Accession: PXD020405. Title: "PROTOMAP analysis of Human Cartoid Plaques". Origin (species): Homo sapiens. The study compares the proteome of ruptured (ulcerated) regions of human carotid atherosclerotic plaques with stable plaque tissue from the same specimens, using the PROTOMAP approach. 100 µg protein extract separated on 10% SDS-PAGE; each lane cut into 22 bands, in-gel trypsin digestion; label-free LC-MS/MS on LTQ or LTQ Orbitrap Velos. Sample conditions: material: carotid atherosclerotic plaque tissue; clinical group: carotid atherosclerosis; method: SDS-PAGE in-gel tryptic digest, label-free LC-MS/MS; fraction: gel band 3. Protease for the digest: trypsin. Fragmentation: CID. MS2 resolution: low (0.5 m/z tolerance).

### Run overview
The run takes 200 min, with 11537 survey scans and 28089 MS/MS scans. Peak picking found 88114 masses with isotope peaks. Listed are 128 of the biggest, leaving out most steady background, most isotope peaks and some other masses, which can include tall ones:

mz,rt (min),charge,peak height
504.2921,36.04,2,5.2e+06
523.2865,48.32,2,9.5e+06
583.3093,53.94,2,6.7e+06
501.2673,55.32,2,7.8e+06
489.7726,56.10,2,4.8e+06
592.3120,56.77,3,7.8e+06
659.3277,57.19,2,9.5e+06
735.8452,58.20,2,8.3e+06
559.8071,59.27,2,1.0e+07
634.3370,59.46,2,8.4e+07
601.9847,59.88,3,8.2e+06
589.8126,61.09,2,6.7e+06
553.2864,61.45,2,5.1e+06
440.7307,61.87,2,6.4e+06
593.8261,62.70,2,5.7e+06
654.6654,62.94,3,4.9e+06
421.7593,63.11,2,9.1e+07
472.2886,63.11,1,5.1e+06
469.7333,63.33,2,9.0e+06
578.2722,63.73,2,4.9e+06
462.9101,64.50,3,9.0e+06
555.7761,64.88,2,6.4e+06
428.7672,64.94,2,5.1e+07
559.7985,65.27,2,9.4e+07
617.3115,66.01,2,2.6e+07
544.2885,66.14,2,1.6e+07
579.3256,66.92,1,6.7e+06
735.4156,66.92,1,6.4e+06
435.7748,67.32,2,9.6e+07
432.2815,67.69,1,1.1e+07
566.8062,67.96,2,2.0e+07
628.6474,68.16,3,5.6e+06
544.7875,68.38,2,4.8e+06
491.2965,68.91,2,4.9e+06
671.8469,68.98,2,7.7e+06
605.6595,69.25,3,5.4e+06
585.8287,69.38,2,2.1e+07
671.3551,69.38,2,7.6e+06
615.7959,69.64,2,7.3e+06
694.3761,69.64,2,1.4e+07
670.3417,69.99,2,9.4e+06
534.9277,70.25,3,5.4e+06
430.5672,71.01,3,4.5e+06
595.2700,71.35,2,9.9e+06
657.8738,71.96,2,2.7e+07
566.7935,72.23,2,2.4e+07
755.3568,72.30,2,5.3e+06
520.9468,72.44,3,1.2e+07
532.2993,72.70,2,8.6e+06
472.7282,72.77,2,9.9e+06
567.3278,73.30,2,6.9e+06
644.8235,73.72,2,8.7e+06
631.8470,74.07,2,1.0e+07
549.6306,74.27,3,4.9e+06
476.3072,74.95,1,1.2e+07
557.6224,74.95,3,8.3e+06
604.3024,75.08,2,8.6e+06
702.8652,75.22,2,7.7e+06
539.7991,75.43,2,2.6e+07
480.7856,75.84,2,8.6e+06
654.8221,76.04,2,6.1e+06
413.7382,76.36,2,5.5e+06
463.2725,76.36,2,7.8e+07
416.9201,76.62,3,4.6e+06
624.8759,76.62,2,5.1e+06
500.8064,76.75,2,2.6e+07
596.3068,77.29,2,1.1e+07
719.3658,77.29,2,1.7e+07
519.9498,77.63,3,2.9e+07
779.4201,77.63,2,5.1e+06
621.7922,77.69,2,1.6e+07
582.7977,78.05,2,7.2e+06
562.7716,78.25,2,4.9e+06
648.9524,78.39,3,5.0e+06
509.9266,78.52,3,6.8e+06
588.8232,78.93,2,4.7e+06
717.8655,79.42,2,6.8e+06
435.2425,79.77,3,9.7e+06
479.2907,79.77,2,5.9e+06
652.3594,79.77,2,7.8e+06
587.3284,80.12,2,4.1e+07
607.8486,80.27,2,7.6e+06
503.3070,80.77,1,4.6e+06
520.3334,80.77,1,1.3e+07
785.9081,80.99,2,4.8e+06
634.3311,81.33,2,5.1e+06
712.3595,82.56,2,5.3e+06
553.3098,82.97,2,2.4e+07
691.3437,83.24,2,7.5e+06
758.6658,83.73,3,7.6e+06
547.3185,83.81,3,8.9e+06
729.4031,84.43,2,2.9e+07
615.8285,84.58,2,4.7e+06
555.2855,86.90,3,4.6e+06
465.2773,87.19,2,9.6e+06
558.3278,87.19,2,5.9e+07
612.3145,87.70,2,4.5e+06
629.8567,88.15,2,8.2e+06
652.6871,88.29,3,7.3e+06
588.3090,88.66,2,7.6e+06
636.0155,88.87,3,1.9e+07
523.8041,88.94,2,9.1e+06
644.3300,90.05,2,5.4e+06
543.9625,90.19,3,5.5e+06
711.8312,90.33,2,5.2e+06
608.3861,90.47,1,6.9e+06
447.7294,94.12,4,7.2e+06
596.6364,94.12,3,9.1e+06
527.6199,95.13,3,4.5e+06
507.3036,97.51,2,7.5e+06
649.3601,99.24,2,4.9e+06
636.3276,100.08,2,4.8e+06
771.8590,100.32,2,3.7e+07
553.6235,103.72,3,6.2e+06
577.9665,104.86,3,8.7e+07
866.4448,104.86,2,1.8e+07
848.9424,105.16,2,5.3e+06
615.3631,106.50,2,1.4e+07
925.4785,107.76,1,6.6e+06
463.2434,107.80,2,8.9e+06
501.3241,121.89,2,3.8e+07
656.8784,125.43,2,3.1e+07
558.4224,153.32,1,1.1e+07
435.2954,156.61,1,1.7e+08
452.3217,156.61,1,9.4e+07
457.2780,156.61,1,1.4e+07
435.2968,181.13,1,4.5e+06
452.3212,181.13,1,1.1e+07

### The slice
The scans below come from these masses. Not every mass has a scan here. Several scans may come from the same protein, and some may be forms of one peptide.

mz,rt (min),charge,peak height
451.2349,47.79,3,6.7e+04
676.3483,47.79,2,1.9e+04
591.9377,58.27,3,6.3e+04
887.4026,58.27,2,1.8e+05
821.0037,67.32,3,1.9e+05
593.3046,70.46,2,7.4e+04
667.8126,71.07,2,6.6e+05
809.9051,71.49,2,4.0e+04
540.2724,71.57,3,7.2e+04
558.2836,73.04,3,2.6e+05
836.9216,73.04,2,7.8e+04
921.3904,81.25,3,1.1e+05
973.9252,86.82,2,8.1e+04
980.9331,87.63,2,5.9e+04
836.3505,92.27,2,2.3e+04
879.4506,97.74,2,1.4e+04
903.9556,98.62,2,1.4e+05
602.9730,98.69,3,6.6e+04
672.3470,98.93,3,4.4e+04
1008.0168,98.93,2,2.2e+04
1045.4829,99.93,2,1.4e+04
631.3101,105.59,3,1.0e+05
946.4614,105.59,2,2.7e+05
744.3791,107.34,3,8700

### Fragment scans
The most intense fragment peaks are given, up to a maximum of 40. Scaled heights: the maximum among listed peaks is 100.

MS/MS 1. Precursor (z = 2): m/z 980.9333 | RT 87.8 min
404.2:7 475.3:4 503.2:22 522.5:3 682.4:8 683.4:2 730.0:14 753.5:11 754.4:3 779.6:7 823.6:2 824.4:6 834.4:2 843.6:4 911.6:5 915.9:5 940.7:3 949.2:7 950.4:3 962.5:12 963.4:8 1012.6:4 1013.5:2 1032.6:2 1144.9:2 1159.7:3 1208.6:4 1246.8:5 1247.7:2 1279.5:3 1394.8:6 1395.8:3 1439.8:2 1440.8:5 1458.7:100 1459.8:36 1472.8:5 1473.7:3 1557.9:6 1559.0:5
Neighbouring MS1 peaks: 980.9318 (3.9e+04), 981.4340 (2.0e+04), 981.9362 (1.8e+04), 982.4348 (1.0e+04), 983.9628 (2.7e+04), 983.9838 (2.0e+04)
Peak labels:
- y4, 522.5
- y5 +C(cam), 682.4
- y6 +A, 753.5
- y7 +A, 824.4
- y8 +S, 911.6
- y9 +T, 1012.6
- y10 +M(ox), 1159.7
- y11 +S, 1246.8
- y13 +PD, 1458.7
- y13++, 730.0
- y14 +V, 1557.9
- y14++, 779.6
- y15++ +Q, 843.6
- b3 +TC(pam)Q, 404.2
- b4 +V, 503.2
- b11, 1208.6
- b12 +A, 1279.5
- b13 +C(cam), 1439.8
- y13-H2O, 1440.8
- b9-H2O, 1032.6
- a4, 475.3
- y5 isotope, 683.4
- y6 isotope, 754.4
- y9 isotope, 1013.5
- y11 isotope, 1247.7
- y13 isotope, 1459.8
- y14 isotope, 1559.0
Peptide call: TC(pam)QVPDSM(ox)TSAAC(cam)FSLR
Chance of being right: 70%
Other candidates: anything else (confidence 30%)
Protein: Integrin alpha-8 (ITGA8, P53708), if the peptide is right

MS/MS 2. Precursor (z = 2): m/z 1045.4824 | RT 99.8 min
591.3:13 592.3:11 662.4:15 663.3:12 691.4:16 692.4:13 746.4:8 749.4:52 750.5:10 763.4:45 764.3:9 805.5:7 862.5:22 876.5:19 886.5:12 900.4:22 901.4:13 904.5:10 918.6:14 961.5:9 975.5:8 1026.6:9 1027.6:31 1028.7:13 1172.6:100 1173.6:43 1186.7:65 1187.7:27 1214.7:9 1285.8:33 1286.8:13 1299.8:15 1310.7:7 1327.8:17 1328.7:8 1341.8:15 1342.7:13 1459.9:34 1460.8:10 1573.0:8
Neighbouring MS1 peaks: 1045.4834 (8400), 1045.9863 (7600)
Peak labels:
- y6, 749.4
- y7 +I, 862.5
- y8 +V, 961.5
- y10 +PN, 1172.6
- y11 +L, 1285.8
- y12 +C(pam), 1459.9
- y13 +L, 1573.0
- b7, 805.5
- b8 +L, 918.6
- b12, 1341.8
- b8-H2O, 900.4
- y6 isotope, 750.5
- b8-H2O isotope, 901.4
- y10 isotope, 1173.6
- y11 isotope, 1286.8
- b12 isotope, 1342.7
- y12 isotope, 1460.8
Peptide call: ATGQC(cam)LC(pam)LPNVIGQNC(cam)DR
Chance of being right: 40%
Other candidates: anything else (confidence 60%)
Protein: Laminin subunit beta-1 (LAMB1, P07942), if the peptide is right

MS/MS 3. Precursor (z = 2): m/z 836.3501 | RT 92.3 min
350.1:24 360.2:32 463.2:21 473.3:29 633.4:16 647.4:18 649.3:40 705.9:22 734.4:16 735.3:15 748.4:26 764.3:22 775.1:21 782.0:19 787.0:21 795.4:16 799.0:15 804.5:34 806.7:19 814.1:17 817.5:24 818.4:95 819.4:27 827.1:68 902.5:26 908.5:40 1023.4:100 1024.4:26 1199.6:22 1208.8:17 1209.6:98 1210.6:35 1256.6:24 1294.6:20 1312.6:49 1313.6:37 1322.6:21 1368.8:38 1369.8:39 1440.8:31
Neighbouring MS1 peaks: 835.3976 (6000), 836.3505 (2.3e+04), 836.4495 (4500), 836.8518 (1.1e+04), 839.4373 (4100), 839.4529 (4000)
Peak labels:
- y4, 360.2
- y5 +I, 473.3
- y6 +C(pam), 647.4
- y7 +T, 748.4
- y8 +C(cam), 908.5
- y9 +D, 1023.4
- y10 +W, 1209.6
- y11 +I, 1322.6
- b3 +DSM(ox), 350.1
- b4 +I, 463.2
- b5 +W, 649.3
- b6 +D, 764.3
- b9 +C(cam)TC(pam), 1199.6
- b10 +I, 1312.6
- b12 +GA, 1440.8
- b10-H2O, 1294.6
- parent-H2O++, 827.1
- y9 isotope, 1024.4
- y10 isotope, 1210.6
- b10 isotope, 1313.6
Peptide call: DSM(ox)IWDC(cam)TC(pam)IGAGR
Chance of being right: 90%
Other candidates: none
Protein: Fibronectin (FN1, P02751)

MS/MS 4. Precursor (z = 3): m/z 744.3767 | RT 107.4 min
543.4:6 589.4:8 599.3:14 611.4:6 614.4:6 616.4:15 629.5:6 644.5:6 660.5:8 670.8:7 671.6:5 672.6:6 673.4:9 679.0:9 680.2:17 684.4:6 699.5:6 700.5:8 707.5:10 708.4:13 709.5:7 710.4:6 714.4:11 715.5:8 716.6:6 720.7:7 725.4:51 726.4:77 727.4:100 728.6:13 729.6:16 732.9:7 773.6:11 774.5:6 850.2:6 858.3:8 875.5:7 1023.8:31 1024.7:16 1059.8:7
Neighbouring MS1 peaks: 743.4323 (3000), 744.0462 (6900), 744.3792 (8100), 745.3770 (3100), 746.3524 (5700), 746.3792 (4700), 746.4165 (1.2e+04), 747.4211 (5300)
Peak labels:
- y5, 660.5
- y6 +I, 773.6
- y11++, 644.5
- y15++, 858.3
- y18++ +SDE, 1023.8
- b13++, 680.2
- y6 isotope, 774.5
Peptide call: IASDEEIQ(deam)GTKDAVIQDLER
Chance of being right: 20%
Other candidates: IASDEEIQGTKDAVIQDLER isolated at M+1 (confidence 10%); IASDEEIQGTKDAVIQ(deam)DLER (confidence 10%); anything else (confidence 60%)
Protein: Palladin (PALLD, Q8WX93), if the peptide is right

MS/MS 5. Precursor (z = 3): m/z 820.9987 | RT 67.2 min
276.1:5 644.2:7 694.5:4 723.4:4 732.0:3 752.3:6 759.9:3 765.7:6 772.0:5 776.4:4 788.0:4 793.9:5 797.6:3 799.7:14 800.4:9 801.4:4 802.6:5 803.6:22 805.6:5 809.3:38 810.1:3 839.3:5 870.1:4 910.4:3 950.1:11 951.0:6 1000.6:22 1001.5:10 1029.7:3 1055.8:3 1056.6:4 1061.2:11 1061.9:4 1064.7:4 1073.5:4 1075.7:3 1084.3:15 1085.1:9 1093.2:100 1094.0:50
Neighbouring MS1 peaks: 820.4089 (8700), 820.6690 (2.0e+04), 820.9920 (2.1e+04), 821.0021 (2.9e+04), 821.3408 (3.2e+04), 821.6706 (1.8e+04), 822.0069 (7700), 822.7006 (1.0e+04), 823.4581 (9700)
Peak labels:
- y7, 800.4
- y9 +C(cam)L, 1073.5
- y12++ +C(cam)QT, 732.0
- y13++ +M(ox), 805.6
- y14++ +E, 870.1
- y15++ +C(cam), 950.1
- y16++ +T, 1000.6
- y18++ +GQ(deam), 1093.2
- b2 +FQ, 276.1
- y18-H2O++, 1084.3
- y7 isotope, 801.4
Peptide call: FQGQ(deam)TC(cam)EM(ox)C(cam)QTC(cam)LGVC(cam)AEHK
Chance of being right: 55%
Other candidates: FQGQTC(cam)EM(ox)C(cam)QTC(cam)LGVC(cam)AEHK isolated at M+1 (confidence 20%); FQGQTC(cam)EM(ox)C(cam)Q(deam)TC(cam)LGVC(cam)AEHK (confidence 15%); FQ(deam)GQTC(cam)EM(ox)C(cam)QTC(cam)LGVC(cam)AEHK (confidence 5%)
Protein: Integrin beta-1 (ITGB1, P05556)

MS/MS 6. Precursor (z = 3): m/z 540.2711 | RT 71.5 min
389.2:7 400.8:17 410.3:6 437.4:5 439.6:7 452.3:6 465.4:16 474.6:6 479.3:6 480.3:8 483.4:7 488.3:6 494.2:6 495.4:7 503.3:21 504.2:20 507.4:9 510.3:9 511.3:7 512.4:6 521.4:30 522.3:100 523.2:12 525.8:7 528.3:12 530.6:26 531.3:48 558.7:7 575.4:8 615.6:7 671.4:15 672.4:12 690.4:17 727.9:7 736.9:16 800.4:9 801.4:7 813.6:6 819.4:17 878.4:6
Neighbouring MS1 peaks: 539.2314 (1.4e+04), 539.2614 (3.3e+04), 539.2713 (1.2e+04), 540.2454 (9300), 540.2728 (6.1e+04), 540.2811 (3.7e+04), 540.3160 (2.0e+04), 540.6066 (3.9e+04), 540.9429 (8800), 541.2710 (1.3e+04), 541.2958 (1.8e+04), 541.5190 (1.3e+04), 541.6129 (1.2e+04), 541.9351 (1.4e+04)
Peak labels:
- y3 +LEK, 389.2
- y4 +V, 488.3
- y5 +S, 575.4
- y6 +D, 690.4
- y7 +E, 819.4
- y7++, 410.3
- y9++ +AE, 510.3
- y10++ +P, 558.7
- b4, 503.3
- b6 +PA, 671.4
- b7 +E, 800.4
- b7++, 400.8
- b8++ +E, 465.4
- b9++ +D, 522.3
- b13++, 736.9
- b13-H2O++, 727.9
Peptide call: K(me)C(cam)SLPAEEDSVLEK
Chance of being right: 85%
Other candidates: anything else (confidence 15%)
Protein: Microtubule-associated protein 4 (MAP4, P27816)

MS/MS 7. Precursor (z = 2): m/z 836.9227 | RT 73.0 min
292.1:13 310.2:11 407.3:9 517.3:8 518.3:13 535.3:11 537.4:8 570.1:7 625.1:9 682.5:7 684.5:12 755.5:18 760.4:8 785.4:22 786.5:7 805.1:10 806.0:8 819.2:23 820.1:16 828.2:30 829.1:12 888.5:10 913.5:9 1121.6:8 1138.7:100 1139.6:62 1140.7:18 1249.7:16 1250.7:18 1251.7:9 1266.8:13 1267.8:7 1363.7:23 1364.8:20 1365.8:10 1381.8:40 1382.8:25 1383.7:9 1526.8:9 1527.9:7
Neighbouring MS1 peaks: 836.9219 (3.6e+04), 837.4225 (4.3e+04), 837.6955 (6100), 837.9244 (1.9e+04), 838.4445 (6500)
Peak labels:
- y2 +YK, 310.2
- y4 +NI, 537.4
- y5 +F, 684.5
- y6 +T, 785.4
- y7 +Q, 913.5
- y9 +PQ, 1138.7
- y9++, 570.1
- y10 +Q, 1266.8
- y11 +D, 1381.8
- y12++ +K, 755.5
- b2 +YK, 292.1
- b3 +D, 407.3
- b4 +Q, 535.3
- b6 +PQ, 760.4
- b7 +Q, 888.5
- b10 +TFN, 1250.7
- b11 +I, 1363.7
- b12 +Y, 1526.8
- y9-NH3, 1121.6
- y10-NH3, 1249.7
- y10-H2O++, 625.1
- b4-H2O, 517.3
- b4-NH3, 518.3
- parent-H2O++, 828.2
- y6 isotope, 786.5
- y9 isotope, 1139.6
- b10 isotope, 1251.7
- y10 isotope, 1267.8
- b11 isotope, 1364.8
- y11 isotope, 1382.8
- b12 isotope, 1527.9
Peptide call: YKDQPQQTFNIYK
Chance of being right: 99%
Other candidates: none
Protein: Stabilin-1 (STAB1, Q9NY15)

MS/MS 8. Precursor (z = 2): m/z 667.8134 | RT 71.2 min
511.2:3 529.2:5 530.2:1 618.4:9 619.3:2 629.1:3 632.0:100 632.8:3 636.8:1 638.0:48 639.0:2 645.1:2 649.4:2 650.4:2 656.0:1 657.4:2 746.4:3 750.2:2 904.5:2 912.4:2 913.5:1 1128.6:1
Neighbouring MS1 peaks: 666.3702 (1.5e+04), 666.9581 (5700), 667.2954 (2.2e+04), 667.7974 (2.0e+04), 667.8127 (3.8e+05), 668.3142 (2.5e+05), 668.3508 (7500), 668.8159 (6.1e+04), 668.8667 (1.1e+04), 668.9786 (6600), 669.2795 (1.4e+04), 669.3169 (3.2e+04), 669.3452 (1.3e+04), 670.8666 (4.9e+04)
Peak labels: none
Peptide call: unassigned

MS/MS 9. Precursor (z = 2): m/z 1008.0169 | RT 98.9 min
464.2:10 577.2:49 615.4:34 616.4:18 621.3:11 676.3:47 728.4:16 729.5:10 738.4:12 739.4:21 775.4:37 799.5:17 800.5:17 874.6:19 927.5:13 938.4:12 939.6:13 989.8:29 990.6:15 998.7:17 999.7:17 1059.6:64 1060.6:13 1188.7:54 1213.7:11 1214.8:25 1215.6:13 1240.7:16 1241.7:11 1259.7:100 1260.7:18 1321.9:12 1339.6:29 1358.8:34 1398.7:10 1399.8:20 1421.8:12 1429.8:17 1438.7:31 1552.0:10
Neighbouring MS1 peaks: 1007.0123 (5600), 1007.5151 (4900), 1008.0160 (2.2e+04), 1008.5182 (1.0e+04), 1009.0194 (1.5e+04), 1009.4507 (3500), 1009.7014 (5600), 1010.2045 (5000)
Peak labels:
- y3 +EC(cam)R, 464.2
- y4 +L, 577.2
- y5 +V, 676.3
- y6 +V, 775.4
- y7 +V, 874.6
- y9 +GQ, 1059.6
- y10 +E, 1188.7
- y11 +A, 1259.7
- y12 +V, 1358.8
- y13 +A, 1429.8
- b12, 1240.7
- b13 +V, 1339.6
- b14 +V, 1438.7
- b15 +L, 1552.0
- b7-H2O, 738.4
- b7-NH3, 739.4
- b9-H2O, 938.4
- b9-NH3, 939.6
- b13-H2O, 1321.9
- b14-NH3, 1421.8
- a7, 728.4
- a8, 799.5
- y9 isotope, 1060.6
- b12 isotope, 1241.7
- y11 isotope, 1260.7
Peptide call: ELQNTAVAEGQVVVLEC(cam)R
Chance of being right: 99%
Other candidates: none
Protein: Palladin (PALLD, Q8WX93)

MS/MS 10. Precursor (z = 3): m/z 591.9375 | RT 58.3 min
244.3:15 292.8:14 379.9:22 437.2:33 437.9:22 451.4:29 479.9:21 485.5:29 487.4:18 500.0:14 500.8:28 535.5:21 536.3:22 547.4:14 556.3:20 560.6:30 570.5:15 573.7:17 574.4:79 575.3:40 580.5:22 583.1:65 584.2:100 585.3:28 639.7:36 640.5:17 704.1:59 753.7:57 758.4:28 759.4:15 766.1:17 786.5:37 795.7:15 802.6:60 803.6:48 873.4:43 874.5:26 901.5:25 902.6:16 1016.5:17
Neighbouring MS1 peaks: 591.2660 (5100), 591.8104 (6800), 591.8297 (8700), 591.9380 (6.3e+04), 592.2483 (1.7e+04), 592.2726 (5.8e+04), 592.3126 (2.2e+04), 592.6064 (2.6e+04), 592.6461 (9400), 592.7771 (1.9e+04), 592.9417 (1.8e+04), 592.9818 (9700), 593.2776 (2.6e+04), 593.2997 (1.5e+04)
Peak labels:
- y2 +PK, 244.3
- y4 +EN, 487.4
- y5 +P, 584.2
- y5++, 292.8
- y6 +C(pam), 758.4
- y6++, 379.9
- y7 +D, 873.4
- y7++, 437.2
- y14++, 795.7
- b9, 901.5
- b9++, 451.4
- b10 +D, 1016.5
- b14++, 766.1
- y5 isotope, 585.3
- y6 isotope, 759.4
- y7 isotope, 874.5
- b9 isotope, 902.6
Peptide call: IAAESSENVDC(pam)PENPK
Chance of being right: 90%
Other candidates: none
Protein: Leucine-rich repeat flightless-interacting protein 1 (LRRFIP1, Q32MZ4)

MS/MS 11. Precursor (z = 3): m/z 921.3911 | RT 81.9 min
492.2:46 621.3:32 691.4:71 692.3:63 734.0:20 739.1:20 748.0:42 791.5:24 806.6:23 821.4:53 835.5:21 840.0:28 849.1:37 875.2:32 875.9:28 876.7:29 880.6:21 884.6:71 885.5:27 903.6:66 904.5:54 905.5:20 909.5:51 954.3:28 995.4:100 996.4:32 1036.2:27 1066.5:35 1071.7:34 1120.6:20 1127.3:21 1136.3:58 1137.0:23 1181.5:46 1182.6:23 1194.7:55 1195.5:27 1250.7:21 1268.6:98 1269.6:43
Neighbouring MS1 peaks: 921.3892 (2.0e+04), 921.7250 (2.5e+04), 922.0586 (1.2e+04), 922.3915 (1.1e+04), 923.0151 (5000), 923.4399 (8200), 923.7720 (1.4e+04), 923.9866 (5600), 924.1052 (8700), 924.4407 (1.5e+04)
Peak labels:
- y4, 492.2
- y5 +E, 621.3
- y6 +A, 692.3
- y7 +E, 821.4
- y8 +C(pam), 995.4
- y9 +A, 1066.5
- y10 +D, 1181.5
- y11 +S, 1268.6
- y21++, 1194.7
- b8, 954.3
- b13++, 748.0
- b14++ +S, 791.5
- b15++ +D, 849.1
- b16++ +A, 884.6
- b18++ +C(pam)E, 1036.2
- b19++ +A, 1071.7
- b20++ +E, 1136.3
- y20-H2O++, 1137.0
- b13-H2O++, 739.1
- b15-H2O++, 840.0
- b20-H2O++, 1127.3
- b12++ or y12++, 691.4
- y8 isotope, 996.4
- y10 isotope, 1182.6
- y11 isotope, 1269.6
Peptide call: C(cam)TLPEHESPSQDISDAC(pam)EAESTER
Chance of being right: 90%
Other candidates: none
Protein: Leucine-rich repeat flightless-interacting protein 1 (LRRFIP1, Q32MZ4)

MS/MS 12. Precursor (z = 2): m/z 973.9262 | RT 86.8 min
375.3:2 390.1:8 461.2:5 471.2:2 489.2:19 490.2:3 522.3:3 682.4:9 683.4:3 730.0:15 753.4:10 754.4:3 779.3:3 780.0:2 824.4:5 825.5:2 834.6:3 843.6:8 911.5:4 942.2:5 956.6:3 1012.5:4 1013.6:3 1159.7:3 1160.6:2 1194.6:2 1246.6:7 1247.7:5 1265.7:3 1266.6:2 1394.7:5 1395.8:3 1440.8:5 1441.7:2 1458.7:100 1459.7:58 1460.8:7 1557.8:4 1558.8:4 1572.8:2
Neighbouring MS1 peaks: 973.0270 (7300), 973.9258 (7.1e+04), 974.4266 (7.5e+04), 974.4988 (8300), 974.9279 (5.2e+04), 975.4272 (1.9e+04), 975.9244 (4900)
Peak labels:
- y3 +SLR, 375.3
- y4 +F, 522.3
- y5 +C(cam), 682.4
- y6 +A, 753.4
- y7 +A, 824.4
- y8 +S, 911.5
- y9 +T, 1012.5
- y10 +M(ox), 1159.7
- y11 +S, 1246.6
- y13 +PD, 1458.7
- y13++, 730.0
- y14 +V, 1557.8
- y14++, 779.3
- y15++ +Q, 843.6
- b3 +TC(cam)Q, 390.1
- b4 +V, 489.2
- b11, 1194.6
- b12 +A, 1265.7
- b14 +C(cam)F, 1572.8
- y15-H2O++, 834.6
- b4-H2O, 471.2
- a4, 461.2
- b4 isotope, 490.2
- y6 isotope, 754.4
- y7 isotope, 825.5
- y9 isotope, 1013.6
- y10 isotope, 1160.6
- b12 isotope, 1266.6
- y13 isotope, 1459.7
- y14 isotope, 1558.8
Peptide call: TC(cam)QVPDSM(ox)TSAAC(cam)FSLR
Chance of being right: 99%
Other candidates: none
Protein: Integrin alpha-8 (ITGA8, P53708)

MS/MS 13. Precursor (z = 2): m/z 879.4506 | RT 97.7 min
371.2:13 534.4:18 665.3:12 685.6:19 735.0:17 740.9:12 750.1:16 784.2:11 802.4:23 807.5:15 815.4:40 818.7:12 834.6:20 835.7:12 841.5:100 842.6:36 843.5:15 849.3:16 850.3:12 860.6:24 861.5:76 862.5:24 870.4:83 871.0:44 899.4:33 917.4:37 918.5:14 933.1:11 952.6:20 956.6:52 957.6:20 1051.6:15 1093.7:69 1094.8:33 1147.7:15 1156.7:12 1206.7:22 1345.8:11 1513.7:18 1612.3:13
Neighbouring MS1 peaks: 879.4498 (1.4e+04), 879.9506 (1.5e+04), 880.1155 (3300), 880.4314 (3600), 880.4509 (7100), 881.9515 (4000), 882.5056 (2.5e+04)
Peak labels:
- y8, 841.5
- y9 +D, 956.6
- y10 +H, 1093.7
- y11 +I, 1206.7
- y12++ +Y, 685.6
- y13++ +V, 735.0
- y14++ +C(cam), 815.4
- b5, 665.3
- b6 +H, 802.4
- b7 +D, 917.4
- b13++, 750.1
- b3-H2O, 371.2
- b4-H2O, 534.4
- b7-H2O, 899.4
- parent-H2O++, 870.4
- y8 isotope, 842.6
- b7 isotope, 918.5
- y9 isotope, 957.6
- y10 isotope, 1094.8
Peptide call: EC(cam)VYIHDPTGLNVLK
Chance of being right: 99%
Other candidates: none
Protein: Stabilin-1 (STAB1, Q9NY15)

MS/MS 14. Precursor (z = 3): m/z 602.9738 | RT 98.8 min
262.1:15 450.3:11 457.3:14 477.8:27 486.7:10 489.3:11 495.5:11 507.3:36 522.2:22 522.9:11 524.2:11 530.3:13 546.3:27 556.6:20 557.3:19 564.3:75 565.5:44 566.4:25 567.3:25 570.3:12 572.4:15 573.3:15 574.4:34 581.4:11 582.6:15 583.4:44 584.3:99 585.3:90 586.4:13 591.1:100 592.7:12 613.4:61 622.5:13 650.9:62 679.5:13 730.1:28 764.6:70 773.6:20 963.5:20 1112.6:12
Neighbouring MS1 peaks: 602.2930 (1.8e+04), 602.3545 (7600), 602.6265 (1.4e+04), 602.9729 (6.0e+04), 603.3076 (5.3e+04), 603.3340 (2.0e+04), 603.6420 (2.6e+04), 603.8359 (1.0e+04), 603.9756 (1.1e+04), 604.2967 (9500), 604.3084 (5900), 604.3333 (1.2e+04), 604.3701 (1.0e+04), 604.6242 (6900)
Peak labels:
- y4, 450.3
- y5 +G, 507.3
- y6 +G, 564.3
- b10++, 486.7
- b11++ +A, 522.2
- b13++ +SL, 622.5
- b14++ +G, 650.9
- b15++ +G, 679.5
- b16++ +T, 730.1
- y5-H2O, 489.3
- y6-H2O, 546.3
- b10-H2O++, 477.8
- b12-H2O, 1112.6
- b13-H2O++, 613.4
- y2 or b2, 262.1
- y8 or b17-H2O++, 764.6
- y17++ or b17++, 773.6
Peptide call: NM(ox)PGLSAATLASLGGTSSR
Chance of being right: 90%
Other candidates: none
Protein: Leucine-rich repeat flightless-interacting protein 1 (LRRFIP1, Q32MZ4)

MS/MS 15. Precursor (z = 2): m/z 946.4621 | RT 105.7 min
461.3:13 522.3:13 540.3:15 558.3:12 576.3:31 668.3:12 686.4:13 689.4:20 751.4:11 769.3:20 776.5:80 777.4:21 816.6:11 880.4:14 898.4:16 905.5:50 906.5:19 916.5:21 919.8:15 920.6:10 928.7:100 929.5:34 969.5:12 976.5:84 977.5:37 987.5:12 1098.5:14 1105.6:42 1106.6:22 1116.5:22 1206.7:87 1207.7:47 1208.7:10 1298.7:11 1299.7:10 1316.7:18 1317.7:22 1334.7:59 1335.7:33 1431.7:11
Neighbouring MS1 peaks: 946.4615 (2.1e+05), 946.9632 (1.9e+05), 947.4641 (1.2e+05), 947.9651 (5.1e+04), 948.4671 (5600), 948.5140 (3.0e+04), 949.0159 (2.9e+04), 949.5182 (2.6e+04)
Peak labels:
- y4, 461.3
- y5 +D, 576.3
- y6 +L, 689.4
- y7 +S, 776.5
- y8 +E, 905.5
- y9 +A, 976.5
- y10 +E, 1105.6
- y11 +T, 1206.7
- y12 +Q, 1334.7
- b5, 558.3
- b6 +Q, 686.4
- b8 +TE, 916.5
- b9 +A, 987.5
- b10 +E, 1116.5
- b12 +SL, 1316.7
- b13 +D, 1431.7
- y12-NH3, 1317.7
- y15-H2O++, 816.6
- b5-H2O, 540.3
- b6-H2O, 668.3
- b7-H2O, 769.3
- b8-H2O, 898.4
- b9-H2O, 969.5
- b10-H2O, 1098.5
- b12-H2O, 1298.7
- y7 isotope, 777.4
- y8 isotope, 906.5
- y9 isotope, 977.5
- y10 isotope, 1106.6
- y11 isotope, 1207.7
- b12-H2O isotope, 1299.7
- y12 isotope, 1335.7
Peptide call: ELDSLQTEAESLDNTVK
Chance of being right: 99%
Other candidates: none
Protein: Laminin subunit beta-1 (LAMB1, P07942)

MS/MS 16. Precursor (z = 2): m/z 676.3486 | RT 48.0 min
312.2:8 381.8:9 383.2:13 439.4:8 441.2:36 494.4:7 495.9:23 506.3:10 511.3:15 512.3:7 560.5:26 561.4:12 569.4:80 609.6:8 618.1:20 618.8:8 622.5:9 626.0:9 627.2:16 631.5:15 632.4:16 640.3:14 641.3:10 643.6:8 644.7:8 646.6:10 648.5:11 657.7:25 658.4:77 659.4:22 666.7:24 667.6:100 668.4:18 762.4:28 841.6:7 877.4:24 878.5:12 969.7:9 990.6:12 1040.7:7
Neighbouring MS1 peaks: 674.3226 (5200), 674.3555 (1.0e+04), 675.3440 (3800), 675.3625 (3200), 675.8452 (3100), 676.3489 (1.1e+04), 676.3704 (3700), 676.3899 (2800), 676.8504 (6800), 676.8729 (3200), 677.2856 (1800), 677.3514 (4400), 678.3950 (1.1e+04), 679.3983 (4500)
Peak labels:
- y2 +HR, 312.2
- y3 +A, 383.2
- y4 +Q, 511.3
- y5 +H, 648.5
- y6 +N, 762.4
- y6++, 381.8
- y7 +D, 877.4
- y7++, 439.4
- y8 +L, 990.6
- y8++, 495.9
- y9++ +F, 569.4
- y10++ +L, 626.0
- b7, 841.6
- b9 +QA, 1040.7
- y4-NH3, 494.4
- parent-H2O++, 667.6
- y4 isotope, 512.3
- y7 isotope, 878.5
Peptide call: TLFLDNHQAHR
Chance of being right: 99%
Other candidates: none
Protein: Integrin alpha-8 (ITGA8, P53708)

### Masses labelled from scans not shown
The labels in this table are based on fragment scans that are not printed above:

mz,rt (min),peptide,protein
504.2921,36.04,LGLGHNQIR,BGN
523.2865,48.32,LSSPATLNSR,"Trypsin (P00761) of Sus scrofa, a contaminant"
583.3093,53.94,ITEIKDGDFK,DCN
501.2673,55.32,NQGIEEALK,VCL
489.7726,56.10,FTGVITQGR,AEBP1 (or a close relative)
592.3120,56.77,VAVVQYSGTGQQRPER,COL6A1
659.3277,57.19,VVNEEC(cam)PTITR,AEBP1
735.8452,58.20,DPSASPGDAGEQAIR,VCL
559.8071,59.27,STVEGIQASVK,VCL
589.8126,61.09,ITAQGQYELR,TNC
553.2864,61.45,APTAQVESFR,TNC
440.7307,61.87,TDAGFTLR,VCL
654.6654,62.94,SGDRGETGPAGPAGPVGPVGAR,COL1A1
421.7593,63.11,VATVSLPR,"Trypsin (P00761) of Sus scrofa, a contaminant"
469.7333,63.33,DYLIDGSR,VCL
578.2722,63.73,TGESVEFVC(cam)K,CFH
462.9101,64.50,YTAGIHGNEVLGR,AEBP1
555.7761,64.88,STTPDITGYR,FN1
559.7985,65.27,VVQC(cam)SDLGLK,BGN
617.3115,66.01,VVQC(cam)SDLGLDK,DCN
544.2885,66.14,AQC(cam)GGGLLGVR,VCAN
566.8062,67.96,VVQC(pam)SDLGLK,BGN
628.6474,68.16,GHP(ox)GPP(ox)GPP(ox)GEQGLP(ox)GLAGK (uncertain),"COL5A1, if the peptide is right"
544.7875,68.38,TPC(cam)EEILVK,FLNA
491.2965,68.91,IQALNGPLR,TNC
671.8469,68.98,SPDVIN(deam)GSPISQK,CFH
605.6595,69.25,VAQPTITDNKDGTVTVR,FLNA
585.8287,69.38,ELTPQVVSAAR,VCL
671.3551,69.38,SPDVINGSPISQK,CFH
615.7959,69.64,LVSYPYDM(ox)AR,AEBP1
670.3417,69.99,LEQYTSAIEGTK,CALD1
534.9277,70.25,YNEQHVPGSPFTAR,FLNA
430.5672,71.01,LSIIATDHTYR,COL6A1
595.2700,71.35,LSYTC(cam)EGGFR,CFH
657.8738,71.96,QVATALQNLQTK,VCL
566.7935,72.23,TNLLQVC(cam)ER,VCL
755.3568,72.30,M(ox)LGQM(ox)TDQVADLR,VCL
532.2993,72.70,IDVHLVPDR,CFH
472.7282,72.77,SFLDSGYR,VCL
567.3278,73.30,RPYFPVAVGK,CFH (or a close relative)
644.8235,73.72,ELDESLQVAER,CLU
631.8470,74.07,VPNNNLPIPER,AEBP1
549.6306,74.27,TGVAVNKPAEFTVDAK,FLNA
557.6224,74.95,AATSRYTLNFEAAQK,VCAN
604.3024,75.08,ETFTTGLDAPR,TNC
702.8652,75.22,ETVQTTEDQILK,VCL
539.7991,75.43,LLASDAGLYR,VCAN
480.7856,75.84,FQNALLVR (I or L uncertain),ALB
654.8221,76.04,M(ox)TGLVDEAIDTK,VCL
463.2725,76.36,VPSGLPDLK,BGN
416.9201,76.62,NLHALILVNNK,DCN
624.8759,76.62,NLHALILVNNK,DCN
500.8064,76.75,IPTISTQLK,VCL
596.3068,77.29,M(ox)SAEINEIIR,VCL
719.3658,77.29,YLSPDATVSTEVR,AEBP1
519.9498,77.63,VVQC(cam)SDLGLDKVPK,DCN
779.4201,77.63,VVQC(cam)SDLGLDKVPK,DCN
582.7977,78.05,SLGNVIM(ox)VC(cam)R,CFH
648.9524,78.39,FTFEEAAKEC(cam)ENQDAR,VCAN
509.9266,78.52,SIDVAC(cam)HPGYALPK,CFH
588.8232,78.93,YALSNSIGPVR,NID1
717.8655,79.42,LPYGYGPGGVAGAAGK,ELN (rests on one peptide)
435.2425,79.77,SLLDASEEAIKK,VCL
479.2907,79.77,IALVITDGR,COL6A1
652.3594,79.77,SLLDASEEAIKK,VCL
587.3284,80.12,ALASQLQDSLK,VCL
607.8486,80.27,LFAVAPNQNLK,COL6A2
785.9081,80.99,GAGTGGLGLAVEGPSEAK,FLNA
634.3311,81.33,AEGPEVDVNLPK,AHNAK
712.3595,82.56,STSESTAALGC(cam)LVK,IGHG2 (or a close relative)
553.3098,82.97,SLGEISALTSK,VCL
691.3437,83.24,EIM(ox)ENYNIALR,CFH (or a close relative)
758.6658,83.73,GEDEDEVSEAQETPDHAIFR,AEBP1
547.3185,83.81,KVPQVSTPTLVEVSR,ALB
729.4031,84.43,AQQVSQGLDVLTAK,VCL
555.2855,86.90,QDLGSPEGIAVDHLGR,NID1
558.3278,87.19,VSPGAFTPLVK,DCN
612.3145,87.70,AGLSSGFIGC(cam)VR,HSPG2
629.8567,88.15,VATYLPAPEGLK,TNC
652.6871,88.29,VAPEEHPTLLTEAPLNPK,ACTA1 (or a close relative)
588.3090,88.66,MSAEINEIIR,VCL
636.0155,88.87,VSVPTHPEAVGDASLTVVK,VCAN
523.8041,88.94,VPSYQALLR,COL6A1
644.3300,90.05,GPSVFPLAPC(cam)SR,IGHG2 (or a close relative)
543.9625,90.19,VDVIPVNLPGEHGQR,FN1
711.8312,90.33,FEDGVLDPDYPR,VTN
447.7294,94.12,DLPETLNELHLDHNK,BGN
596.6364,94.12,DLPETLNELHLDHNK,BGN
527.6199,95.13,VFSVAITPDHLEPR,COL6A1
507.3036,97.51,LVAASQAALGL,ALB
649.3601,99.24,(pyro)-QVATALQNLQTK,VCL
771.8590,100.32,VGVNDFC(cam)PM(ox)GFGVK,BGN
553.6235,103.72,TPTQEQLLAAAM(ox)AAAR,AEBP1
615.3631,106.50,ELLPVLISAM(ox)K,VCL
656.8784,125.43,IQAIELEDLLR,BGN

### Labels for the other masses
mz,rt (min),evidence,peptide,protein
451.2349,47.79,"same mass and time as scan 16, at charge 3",TLFLDNHQAHR,ITGA8
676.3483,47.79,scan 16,TLFLDNHQAHR,ITGA8
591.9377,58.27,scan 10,IAAESSENVDC(pam)PENPK,LRRFIP1
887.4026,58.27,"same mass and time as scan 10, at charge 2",IAAESSENVDC(pam)PENPK,LRRFIP1
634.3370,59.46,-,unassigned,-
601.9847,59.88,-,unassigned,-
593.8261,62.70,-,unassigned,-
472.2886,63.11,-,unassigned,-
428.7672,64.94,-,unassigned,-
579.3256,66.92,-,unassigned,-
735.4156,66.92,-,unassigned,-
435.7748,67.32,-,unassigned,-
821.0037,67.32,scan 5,FQGQ(deam)TC(cam)EM(ox)C(cam)QTC(cam)LGVC(cam)AEHK (modification uncertain),ITGB1
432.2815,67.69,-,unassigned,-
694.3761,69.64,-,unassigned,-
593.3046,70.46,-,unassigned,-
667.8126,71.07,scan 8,unassigned,-
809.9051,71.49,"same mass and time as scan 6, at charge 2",K(me)C(cam)SLPAEEDSVLEK,MAP4
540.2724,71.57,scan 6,K(me)C(cam)SLPAEEDSVLEK,MAP4
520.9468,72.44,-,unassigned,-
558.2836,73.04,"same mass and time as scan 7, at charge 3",YKDQPQQTFNIYK,STAB1
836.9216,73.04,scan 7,YKDQPQQTFNIYK,STAB1
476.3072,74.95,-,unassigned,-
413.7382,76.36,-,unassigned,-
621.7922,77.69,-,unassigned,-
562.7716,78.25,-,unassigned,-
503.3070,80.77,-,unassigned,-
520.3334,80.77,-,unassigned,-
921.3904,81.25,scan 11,C(cam)TLPEHESPSQDISDAC(pam)EAESTER,LRRFIP1
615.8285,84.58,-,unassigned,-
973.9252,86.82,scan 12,TC(cam)QVPDSM(ox)TSAAC(cam)FSLR,ITGA8
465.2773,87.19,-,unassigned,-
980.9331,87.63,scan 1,TC(pam)QVPDSM(ox)TSAAC(cam)FSLR (uncertain),"ITGA8, if the peptide is right"
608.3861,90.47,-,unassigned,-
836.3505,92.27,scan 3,DSM(ox)IWDC(cam)TC(pam)IGAGR,FN1
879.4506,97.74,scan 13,EC(cam)VYIHDPTGLNVLK,STAB1
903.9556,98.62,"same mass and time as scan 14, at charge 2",NM(ox)PGLSAATLASLGGTSSR,LRRFIP1
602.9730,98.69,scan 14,NM(ox)PGLSAATLASLGGTSSR,LRRFIP1
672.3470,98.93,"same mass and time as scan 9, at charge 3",ELQNTAVAEGQVVVLEC(cam)R,PALLD
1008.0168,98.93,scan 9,ELQNTAVAEGQVVVLEC(cam)R,PALLD
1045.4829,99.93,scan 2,ATGQC(cam)LC(pam)LPNVIGQNC(cam)DR (only a guess),"LAMB1, if the peptide is right"
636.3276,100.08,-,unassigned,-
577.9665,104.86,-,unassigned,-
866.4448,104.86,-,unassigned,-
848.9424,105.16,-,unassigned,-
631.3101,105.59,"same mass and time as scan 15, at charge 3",ELDSLQTEAESLDNTVK,LAMB1
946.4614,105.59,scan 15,ELDSLQTEAESLDNTVK,LAMB1
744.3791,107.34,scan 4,IASDEEIQ(deam)GTKDAVIQDLER (only a guess),"PALLD, if the peptide is right"
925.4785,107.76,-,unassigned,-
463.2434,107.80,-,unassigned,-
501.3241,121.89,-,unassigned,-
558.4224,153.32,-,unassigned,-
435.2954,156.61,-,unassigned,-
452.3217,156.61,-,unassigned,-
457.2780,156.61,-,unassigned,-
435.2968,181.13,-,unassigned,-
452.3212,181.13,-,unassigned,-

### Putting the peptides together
- Scans 7 and 13: 2 peptides of Stabilin-1 (STAB1, Q9NY15). These scans cover residues 465-477 and 690-704 of its 2570 residues.
- Scans 10, 11 and 14: 3 peptides of Leucine-rich repeat flightless-interacting protein 1 (LRRFIP1, Q32MZ4). These scans cover residues 99-117, 634-649 and 726-749 of its 808 residues.
- Scans 12 and 16: 2 peptides of Integrin alpha-8 (ITGA8, P53708). These scans cover residues 506-522 and 556-566 of its 1063 residues. Scan 1 may belong here too.